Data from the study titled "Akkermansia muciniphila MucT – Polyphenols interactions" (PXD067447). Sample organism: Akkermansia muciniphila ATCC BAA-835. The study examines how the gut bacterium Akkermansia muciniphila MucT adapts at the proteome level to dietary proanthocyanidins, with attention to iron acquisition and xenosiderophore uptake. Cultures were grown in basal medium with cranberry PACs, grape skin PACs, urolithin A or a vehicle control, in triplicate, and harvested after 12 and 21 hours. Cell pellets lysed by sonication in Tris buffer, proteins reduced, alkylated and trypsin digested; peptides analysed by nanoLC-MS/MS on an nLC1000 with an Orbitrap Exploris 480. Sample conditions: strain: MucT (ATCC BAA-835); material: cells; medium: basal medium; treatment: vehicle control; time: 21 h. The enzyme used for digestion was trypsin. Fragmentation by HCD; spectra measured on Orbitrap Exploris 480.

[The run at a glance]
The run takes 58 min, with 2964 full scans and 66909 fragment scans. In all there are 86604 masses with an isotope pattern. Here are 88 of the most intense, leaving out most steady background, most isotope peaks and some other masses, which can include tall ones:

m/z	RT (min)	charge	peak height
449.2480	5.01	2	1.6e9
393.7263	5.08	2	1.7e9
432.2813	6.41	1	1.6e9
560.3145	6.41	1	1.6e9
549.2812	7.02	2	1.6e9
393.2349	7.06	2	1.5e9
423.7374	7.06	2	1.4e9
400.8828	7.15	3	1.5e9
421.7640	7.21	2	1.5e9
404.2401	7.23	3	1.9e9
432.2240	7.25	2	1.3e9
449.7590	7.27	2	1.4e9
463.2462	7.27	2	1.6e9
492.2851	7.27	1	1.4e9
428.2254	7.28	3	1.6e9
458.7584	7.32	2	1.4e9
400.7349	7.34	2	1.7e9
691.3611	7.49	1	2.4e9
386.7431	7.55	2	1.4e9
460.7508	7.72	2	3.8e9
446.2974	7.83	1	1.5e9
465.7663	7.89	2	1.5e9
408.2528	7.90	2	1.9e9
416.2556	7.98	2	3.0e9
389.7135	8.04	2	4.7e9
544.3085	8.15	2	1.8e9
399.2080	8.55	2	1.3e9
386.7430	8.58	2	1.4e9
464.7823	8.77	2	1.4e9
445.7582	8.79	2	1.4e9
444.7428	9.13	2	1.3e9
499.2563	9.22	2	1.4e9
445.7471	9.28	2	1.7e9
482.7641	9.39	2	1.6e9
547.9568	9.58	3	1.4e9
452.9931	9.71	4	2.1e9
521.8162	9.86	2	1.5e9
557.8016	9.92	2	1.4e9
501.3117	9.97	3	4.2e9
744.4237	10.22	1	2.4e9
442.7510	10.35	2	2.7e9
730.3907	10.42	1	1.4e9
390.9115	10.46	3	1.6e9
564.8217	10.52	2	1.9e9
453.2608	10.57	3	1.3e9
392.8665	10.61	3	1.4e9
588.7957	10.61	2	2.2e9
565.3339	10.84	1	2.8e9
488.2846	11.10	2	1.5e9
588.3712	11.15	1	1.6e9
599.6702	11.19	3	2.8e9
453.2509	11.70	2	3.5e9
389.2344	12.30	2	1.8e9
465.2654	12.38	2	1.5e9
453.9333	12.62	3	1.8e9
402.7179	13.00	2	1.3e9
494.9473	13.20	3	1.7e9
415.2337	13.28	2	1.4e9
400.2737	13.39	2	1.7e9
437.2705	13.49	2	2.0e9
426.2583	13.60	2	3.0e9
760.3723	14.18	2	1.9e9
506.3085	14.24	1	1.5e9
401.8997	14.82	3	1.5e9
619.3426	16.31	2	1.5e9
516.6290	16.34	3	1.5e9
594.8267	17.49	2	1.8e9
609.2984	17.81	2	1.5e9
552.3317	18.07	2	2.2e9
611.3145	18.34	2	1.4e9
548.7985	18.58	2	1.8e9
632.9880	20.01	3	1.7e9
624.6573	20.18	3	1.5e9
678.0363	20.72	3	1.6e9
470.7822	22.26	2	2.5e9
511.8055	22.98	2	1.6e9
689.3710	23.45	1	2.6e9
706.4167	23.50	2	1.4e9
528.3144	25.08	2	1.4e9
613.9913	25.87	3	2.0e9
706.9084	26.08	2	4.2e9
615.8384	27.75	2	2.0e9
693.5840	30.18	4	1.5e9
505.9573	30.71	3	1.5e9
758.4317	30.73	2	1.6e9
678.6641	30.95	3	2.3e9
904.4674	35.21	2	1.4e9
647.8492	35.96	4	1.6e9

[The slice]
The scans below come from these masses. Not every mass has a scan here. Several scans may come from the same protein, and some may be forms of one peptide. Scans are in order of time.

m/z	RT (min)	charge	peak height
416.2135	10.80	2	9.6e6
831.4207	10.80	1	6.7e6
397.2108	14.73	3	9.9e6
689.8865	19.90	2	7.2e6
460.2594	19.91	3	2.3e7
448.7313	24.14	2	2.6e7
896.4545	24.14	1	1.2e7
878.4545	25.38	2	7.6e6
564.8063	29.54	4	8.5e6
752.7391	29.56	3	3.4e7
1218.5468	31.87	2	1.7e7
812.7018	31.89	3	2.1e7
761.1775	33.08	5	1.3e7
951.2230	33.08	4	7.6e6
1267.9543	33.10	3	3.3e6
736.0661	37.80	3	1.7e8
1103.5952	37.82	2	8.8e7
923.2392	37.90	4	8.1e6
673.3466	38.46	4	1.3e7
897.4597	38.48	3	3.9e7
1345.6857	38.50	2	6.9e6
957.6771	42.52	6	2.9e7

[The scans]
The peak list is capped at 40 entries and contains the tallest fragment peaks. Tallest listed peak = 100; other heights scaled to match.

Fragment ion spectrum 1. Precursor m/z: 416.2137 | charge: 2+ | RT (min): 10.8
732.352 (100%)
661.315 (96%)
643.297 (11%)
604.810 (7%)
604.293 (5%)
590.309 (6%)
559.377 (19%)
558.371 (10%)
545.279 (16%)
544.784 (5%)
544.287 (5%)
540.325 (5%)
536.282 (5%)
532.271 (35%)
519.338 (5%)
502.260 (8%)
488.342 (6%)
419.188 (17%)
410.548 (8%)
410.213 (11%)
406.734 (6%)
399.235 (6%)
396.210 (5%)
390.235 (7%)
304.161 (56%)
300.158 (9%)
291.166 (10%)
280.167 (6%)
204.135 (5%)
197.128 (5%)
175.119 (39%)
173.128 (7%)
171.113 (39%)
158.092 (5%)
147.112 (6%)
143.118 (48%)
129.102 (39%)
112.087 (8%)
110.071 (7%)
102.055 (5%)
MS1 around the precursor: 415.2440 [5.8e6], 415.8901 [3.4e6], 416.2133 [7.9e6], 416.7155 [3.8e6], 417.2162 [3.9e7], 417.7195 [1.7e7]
Suggested sequence: VAELDER (confidence 99%)
Protein: Peptide chain release factor 2 (prfB, A0A2N8II65)
Labelled peaks: 175.12 = y1 | 304.16 = y2 | 419.19 = y3 | 532.27 = y4 | 661.32 = y5 | 732.35 = y6 | 171.11 = b2 | 300.16 = b3 | 158.09 = y1-NH3 | 143.12 = a2 | 102.06 = imm E | 112.09 = imm R-NH3

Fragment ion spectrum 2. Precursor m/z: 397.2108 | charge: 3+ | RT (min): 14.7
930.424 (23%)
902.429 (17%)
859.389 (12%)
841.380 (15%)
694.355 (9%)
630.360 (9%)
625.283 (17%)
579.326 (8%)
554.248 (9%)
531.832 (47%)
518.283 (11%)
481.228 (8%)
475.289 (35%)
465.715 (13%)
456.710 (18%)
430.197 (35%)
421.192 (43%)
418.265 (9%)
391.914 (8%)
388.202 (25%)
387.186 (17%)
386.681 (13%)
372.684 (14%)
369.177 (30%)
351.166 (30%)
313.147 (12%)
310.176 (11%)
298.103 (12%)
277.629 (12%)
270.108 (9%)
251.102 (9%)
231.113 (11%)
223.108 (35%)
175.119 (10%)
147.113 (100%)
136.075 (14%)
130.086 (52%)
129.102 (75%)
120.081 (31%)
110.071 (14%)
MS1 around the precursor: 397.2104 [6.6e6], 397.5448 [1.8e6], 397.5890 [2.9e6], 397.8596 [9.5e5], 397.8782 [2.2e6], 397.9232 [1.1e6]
Suggested sequence: HRMEAFSALK (confidence 99%)
Protein: Peptide chain release factor 2 (prfB, A0A2N8II65)
Labelled peaks: 147.11 = y1 | 418.27 = y4 | 554.25 = b4 | 277.63 = b4(2+) | 625.28 = b5 | 313.15 = b5(2+) | 386.68 = b6(2+) | 859.39 = b7 | 430.20 = b7(2+) | 930.42 = b8 | 465.72 = b8(2+) | 129.10 = y1-H2O | 130.09 = y1-NH3 | 310.18 = y6-NH3(2+) | 841.38 = b7-H2O | 421.19 = b7-H2O(2+) | 456.71 = b8-H2O(2+) | 902.43 = a8 | 110.07 = imm H | 120.08 = imm F

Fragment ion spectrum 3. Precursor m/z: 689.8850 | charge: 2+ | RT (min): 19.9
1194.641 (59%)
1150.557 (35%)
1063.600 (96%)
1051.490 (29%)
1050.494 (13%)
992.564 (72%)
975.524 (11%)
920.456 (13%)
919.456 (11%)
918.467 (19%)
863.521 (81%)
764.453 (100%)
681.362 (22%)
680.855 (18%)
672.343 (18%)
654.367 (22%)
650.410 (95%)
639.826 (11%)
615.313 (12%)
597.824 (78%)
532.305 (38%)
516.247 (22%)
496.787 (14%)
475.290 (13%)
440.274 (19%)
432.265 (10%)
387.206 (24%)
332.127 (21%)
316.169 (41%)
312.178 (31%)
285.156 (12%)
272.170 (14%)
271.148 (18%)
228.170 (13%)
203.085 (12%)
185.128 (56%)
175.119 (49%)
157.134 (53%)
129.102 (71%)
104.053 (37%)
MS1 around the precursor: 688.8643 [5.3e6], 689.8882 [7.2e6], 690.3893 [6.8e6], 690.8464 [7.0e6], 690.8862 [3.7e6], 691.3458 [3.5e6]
Suggested sequence: ALMAEVNPLKHR (confidence 99%)
Protein: Peptide chain release factor 2 (prfB, A0A2N8II65)
Labelled peaks: 175.12 = y1 | 312.18 = y2 | 440.27 = y3 | 650.41 = y5 | 764.45 = y6 | 863.52 = y7 | 432.27 = y7(2+) | 992.56 = y8 | 496.79 = y8(2+) | 1063.60 = y9 | 532.31 = y9(2+) | 1194.64 = y10 | 597.82 = y10(2+) | 654.37 = y11(2+) | 185.13 = b2 | 316.17 = b3 | 387.21 = b4 | 516.25 = b5 | 615.31 = b6 | 157.13 = a2 | 203.09 = int MA | 332.13 = int MAE | 104.05 = imm M

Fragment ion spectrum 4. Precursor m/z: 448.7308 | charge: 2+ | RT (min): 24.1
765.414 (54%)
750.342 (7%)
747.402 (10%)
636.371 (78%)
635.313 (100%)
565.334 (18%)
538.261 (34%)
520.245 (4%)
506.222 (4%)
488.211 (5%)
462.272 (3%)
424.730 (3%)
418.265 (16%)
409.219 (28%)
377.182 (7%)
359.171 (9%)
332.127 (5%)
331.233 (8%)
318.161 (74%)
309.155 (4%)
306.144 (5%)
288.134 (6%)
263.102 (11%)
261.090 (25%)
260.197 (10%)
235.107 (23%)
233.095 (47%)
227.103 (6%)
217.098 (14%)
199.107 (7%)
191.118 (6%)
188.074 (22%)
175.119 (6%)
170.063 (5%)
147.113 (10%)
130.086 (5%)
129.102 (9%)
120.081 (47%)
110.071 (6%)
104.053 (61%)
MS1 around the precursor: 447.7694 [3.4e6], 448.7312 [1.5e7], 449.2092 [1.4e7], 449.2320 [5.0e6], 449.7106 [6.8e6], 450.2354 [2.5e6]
Relative to scan 2, this peptide measures about 293.16 Da lighter. Recurring here: that scan's y1 and y4. Moved by the same mass: scan 2's b4 to 261.09 (b2 here), b5 to 332.13 (b3 here).
Suggested sequence: MEAFSALK (confidence 99%)
Protein: Peptide chain release factor 2 (prfB, A0A2N8II65)
Labelled peaks: 147.11 = y1 | 260.20 = y2 | 331.23 = y3 | 418.27 = y4 | 565.33 = y5 | 636.37 = y6 | 765.41 = y7 | 261.09 = b2 | 332.13 = b3 | 750.34 = b7 | 129.10 = y1-H2O | 130.09 = y1-NH3 | 747.40 = y7-H2O | 233.10 = a2 | 217.10 = int FS-H2O | 235.11 = int FS | 288.13 = int AFS-H2O | 306.14 = int AFS | 377.18 = int AFSA | 104.05 = imm M | 120.08 = imm F

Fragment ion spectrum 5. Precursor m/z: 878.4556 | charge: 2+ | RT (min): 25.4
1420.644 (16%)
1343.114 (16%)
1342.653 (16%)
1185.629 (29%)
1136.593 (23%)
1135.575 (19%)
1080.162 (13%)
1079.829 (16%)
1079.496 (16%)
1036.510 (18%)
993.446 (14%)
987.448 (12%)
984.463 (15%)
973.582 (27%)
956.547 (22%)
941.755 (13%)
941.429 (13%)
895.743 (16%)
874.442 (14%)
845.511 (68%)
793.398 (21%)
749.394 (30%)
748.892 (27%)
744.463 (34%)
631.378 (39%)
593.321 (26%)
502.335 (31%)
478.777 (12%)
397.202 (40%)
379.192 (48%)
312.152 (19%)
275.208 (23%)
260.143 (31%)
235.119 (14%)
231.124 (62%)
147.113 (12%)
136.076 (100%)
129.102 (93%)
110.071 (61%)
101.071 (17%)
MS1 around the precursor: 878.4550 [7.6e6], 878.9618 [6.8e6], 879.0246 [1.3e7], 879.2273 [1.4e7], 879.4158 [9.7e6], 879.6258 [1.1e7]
Suggested sequence: LQEHLVNEVQEVYR (confidence 60%) / NVYEIM[Oxidation]ADMRQIKK selected as M+1 (confidence 10%)
Protein: DNA-directed RNA polymerase subunit beta' (rpoC, B2UQY1), if the peptide is right
Labelled peaks, assuming the first: 1036.51 = y8 | 1135.58 = y9 | 748.89 = y12-H2O(2+) | 101.07 = imm Q | 110.07 = imm H | 136.08 = imm Y | 749.39 = y12-H2O(2+) 13C

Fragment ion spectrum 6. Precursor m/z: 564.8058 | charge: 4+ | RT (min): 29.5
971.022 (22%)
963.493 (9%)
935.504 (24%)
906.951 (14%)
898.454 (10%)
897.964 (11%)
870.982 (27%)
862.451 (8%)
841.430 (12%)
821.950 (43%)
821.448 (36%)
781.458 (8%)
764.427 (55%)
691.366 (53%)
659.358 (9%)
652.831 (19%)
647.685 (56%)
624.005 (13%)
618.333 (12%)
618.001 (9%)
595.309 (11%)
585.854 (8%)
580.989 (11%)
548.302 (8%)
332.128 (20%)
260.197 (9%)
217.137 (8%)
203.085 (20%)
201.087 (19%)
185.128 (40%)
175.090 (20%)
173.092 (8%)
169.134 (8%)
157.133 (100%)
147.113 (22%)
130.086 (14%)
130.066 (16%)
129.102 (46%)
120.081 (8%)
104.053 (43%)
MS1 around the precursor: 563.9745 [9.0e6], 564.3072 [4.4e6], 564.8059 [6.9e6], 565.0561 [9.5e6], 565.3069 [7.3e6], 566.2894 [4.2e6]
Against scan 3, the neutral mass is about 877.44 Da heavier. Recurring here: that scan's b2. Shifted by that mass, divided by the ion's charge: that scan's y7(2+) to 870.98 (y15(2+) here), y8(2+) to 935.50 (y16(2+) here), y9(2+) to 971.02 (y17(2+) here).
Suggested sequence: ALMAEVNPLKHRMEAFSALK (confidence 99%)
Protein: Peptide chain release factor 2 (prfB, A0A2N8II65)
Labelled peaks: 147.11 = y1 | 260.20 = y2 | 595.31 = y10(2+) | 659.36 = y11(2+) | 764.43 = y13(2+) | 821.45 = y14(2+) | 870.98 = y15(2+) | 580.99 = y15(3+) | 935.50 = y16(2+) | 624.01 = y16(3+) | 971.02 = y17(2+) | 647.69 = y17(3+) | 691.37 = y18(3+) | 185.13 = b2 | 963.49 = b17(2+) | 129.10 = y1-H2O | 130.09 = y1-NH3 | 548.30 = y5-NH3 | 157.13 = a2 | 173.09 = int AE-CO | 175.09 = int MA-CO | 201.09 = int AE | 203.09 = int MA | 332.13 = int MAE | 104.05 = imm M | 120.08 = imm F | 821.95 = y14(2+) 13C

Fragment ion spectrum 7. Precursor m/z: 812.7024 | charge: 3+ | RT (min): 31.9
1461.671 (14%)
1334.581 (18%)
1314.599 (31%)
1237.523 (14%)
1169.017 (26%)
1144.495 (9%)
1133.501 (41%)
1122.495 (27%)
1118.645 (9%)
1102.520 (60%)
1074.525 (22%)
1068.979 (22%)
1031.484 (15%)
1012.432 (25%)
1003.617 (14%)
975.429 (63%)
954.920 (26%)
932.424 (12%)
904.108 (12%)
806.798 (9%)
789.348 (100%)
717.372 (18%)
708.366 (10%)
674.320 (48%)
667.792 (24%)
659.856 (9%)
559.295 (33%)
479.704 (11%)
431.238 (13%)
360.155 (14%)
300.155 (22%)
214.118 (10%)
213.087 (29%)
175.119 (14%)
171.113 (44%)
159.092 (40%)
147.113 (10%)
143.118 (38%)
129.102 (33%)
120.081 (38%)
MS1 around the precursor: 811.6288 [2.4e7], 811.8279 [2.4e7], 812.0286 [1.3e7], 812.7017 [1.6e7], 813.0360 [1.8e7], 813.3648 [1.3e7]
Against scan 1, this peptide measures about 1604.67 Da heavier. The peaks in common include scan 1's b2, b3 and y1.
Suggested sequence: VAELDERMSAPDFWDDQNAAR (confidence 99%)
Protein: Peptide chain release factor 2 (prfB, A0A2N8II65)
Labelled peaks: 175.12 = y1 | 431.24 = y4 | 559.30 = y5 | 674.32 = y6 | 789.35 = y7 | 975.43 = y8 | 1122.50 = y9 | 1237.52 = y10 | 1334.58 = y11 | 667.79 = y11(2+) | 954.92 = y16(2+) | 1012.43 = y17(2+) | 1068.98 = y18(2+) | 1133.50 = y19(2+) | 1169.02 = y20(2+) | 171.11 = b2 | 300.16 = b3 | 1031.48 = b9 | 1102.52 = b10 | 1314.60 = b12 | 1461.67 = b13 | 479.70 = y8-NH3(2+) | 143.12 = a2 | 1074.53 = a10 | 213.09 = int PD | 360.16 = int PDF | 120.08 = imm F | 159.09 = imm W

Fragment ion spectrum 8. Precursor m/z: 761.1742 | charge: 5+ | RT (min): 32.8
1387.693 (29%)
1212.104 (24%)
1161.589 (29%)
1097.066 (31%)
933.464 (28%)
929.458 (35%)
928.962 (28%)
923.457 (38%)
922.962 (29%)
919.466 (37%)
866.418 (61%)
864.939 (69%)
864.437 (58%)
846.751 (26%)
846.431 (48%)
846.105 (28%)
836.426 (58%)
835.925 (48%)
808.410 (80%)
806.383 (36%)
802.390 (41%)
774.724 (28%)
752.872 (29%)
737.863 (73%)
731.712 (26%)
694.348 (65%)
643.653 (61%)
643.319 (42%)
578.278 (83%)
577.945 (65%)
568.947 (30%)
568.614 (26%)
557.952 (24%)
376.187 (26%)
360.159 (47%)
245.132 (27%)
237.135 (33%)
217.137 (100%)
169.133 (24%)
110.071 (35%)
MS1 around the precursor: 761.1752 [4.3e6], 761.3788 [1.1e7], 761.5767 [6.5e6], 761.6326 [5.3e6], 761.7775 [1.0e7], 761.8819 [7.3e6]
Suggested sequence: HVIVHEDDHVHLGDQLTEGPVSPEEILDVCGKER (confidence 90%)
Protein: DNA-directed RNA polymerase subunit beta' (rpoC, B2UQY1)
Labelled peaks: 806.38 = y7 | 919.47 = y8 | 1161.59 = y10 | 1387.69 = y12 | 694.35 = y12(2+) | 737.86 = y13(2+) | 835.93 = y15(2+) | 864.44 = y16(2+) | 928.96 = y17(2+) | 237.14 = b2 | 802.39 = b14(2+) | 866.42 = b15(2+) | 577.95 = b15(3+) | 922.96 = b16(2+) | 110.07 = imm H | 578.28 = b15(3+) 13C | 836.43 = y15(2+) 13C | 864.94 = y16(2+) 13C | 923.46 = b16(2+) 13C | 929.46 = y17(2+) 13C

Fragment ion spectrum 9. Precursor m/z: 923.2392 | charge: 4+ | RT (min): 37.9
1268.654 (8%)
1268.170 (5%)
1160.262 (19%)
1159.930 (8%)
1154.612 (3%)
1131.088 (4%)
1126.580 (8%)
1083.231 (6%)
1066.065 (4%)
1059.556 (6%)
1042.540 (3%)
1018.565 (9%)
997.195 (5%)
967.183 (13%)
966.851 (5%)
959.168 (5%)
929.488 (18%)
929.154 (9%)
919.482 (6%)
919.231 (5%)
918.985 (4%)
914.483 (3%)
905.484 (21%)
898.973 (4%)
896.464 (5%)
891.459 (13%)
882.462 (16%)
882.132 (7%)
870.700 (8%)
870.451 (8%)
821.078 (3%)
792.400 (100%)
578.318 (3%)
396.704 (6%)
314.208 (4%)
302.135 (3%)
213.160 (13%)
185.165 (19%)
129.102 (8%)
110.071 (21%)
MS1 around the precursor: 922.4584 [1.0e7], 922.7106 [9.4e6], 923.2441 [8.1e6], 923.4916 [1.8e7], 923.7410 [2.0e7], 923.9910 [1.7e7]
Suggested sequence: VLTEASTLGKTDTLEGFKENVIMGHLIPAGTGFSR (confidence 90%)
Protein: DNA-directed RNA polymerase subunit beta' (rpoC, B2UQY1)
Labelled peaks: 792.40 = y8 | 396.70 = y8(2+) | 905.48 = y9 | 1018.57 = y10 | 578.32 = y11(2+) | 1066.07 = y20(2+) | 959.17 = y27(3+) | 1059.56 = y30(3+) | 1083.23 = y31(3+) | 1159.93 = y33(3+) | 213.16 = b2 | 314.21 = b3 | 882.46 = b17(2+) | 891.46 = b25(3+) | 929.15 = b26(3+) | 966.85 = b27(3+) | 185.17 = a2 | 918.99 = precursor-NH3(4+) | 302.14 = int TEA | 110.07 = imm H | 919.23 = precursor-NH3(4+) 13C | 919.48 = precursor-NH3(4+) 13C2 | 929.49 = b26(3+) 13C | 967.18 = b27(3+) 13C | 1160.26 = y33(3+) 13C

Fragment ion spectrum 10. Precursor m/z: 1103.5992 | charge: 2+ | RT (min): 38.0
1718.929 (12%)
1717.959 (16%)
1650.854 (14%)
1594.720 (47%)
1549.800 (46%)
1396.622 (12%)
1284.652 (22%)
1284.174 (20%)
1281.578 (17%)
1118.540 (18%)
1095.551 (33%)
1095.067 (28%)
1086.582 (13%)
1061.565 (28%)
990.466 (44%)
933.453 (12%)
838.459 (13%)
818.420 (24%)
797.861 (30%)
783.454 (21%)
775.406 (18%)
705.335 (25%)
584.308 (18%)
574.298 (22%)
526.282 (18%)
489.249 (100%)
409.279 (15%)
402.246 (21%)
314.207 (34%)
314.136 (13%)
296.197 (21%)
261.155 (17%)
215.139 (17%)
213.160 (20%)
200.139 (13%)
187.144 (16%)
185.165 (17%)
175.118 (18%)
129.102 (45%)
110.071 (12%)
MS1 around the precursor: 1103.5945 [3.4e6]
Suggested sequence: VITIETPTGELVDHLVPMNK (confidence 90%)
Protein: DNA-directed RNA polymerase subunit beta' (rpoC, B2UQY1)
Labelled peaks: 261.16 = y2 | 489.25 = y4 | 838.46 = y7 | 1549.80 = y14 | 775.41 = y14(2+) | 1650.85 = y15 | 213.16 = b2 | 314.21 = b3 | 129.10 = y1-H2O | 296.20 = b3-H2O | 409.28 = b4-H2O | 185.17 = a2 | 110.07 = imm H
Further peaks fit a co-eluting peptide: AKPIM[Oxidation]LEPIMSVEASTPTDYQGDIMGDLNR, 3+, precursor 1103.53. Ions: 175.12 = y1 | 200.14 = b2 | 402.25 = y3 | 574.30 = y5 | 705.34 = y6 | 818.42 = y7 | 990.47 = y9 | 1396.62 = y12 | 1594.72 = y14

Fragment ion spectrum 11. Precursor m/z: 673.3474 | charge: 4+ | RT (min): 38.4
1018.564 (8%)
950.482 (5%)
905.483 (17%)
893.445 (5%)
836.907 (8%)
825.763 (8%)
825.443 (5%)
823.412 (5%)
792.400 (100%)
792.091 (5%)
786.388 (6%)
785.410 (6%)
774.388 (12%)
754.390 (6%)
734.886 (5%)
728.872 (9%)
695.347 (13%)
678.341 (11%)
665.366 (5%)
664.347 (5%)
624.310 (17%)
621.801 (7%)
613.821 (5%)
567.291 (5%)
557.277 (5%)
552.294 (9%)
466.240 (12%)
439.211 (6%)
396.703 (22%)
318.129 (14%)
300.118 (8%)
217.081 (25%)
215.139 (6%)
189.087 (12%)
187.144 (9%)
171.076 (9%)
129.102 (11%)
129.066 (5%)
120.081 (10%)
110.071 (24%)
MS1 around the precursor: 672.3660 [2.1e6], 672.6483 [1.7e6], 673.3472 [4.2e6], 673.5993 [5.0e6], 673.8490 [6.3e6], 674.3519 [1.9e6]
Relative to scan 9, the neutral mass is about 999.57 Da lighter. Recurring here: scan 9's y8, y8(2+), y9 and y10.
Suggested sequence: TDTLEGFKENVIMGHLIPAGTGFSR (confidence 90%)
Protein: DNA-directed RNA polymerase subunit beta' (rpoC, B2UQY1)
Labelled peaks: 466.24 = y4 | 567.29 = y5 | 624.31 = y6 | 695.35 = y7 | 792.40 = y8 | 396.70 = y8(2+) | 905.48 = y9 | 1018.56 = y10 | 217.08 = b2 | 318.13 = b3 | 836.91 = b15(2+) | 893.45 = b16(2+) | 774.39 = y8-H2O | 300.12 = b3-H2O | 189.09 = a2 | 129.07 = int AG | 187.14 = int TL-CO | 215.14 = int TL | 439.21 = int IMGH | 110.07 = imm H | 120.08 = imm F

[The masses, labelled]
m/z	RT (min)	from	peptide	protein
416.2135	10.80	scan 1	VAELDER	prfB
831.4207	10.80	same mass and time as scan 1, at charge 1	VAELDER	prfB
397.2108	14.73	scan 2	HRMEAFSALK	prfB
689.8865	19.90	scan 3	ALMAEVNPLKHR	prfB
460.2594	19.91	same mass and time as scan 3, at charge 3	ALMAEVNPLKHR	prfB
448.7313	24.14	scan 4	MEAFSALK	prfB
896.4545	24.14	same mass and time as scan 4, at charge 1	MEAFSALK	prfB
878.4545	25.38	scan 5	LQEHLVNEVQEVYR (uncertain)	rpoC, if the peptide is right
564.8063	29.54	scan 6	ALMAEVNPLKHRMEAFSALK	prfB
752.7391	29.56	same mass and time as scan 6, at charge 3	ALMAEVNPLKHRMEAFSALK	prfB
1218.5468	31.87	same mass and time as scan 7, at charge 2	VAELDERMSAPDFWDDQNAAR	prfB
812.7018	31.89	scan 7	VAELDERMSAPDFWDDQNAAR	prfB
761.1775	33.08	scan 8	HVIVHEDDHVHLGDQLTEGPVSPEEILDVCGKER	rpoC
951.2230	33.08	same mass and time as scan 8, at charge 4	HVIVHEDDHVHLGDQLTEGPVSPEEILDVCGKER	rpoC
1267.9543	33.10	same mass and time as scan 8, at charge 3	HVIVHEDDHVHLGDQLTEGPVSPEEILDVCGKER	rpoC
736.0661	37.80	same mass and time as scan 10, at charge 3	VITIETPTGELVDHLVPMNK	rpoC
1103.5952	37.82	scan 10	VITIETPTGELVDHLVPMNK	rpoC
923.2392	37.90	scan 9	VLTEASTLGKTDTLEGFKENVIMGHLIPAGTGFSR	rpoC
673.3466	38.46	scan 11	TDTLEGFKENVIMGHLIPAGTGFSR	rpoC
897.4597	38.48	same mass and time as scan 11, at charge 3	TDTLEGFKENVIMGHLIPAGTGFSR	rpoC
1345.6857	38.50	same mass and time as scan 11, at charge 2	TDTLEGFKENVIMGHLIPAGTGFSR	rpoC
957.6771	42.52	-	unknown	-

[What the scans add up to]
- Scans 1, 2, 3, 4, 6 and 7: 6 peptides of Peptide chain release factor 2 (prfB, A0A2N8II65). These scans cover residues 32-72 of its 367 residues.
- Scans 8, 9, 10 and 11: 4 peptides of DNA-directed RNA polymerase subunit beta' (rpoC, B2UQY1). These scans cover residues 1166-1219 and 1322-1356 of its 1398 residues. Scan 5 may belong here too.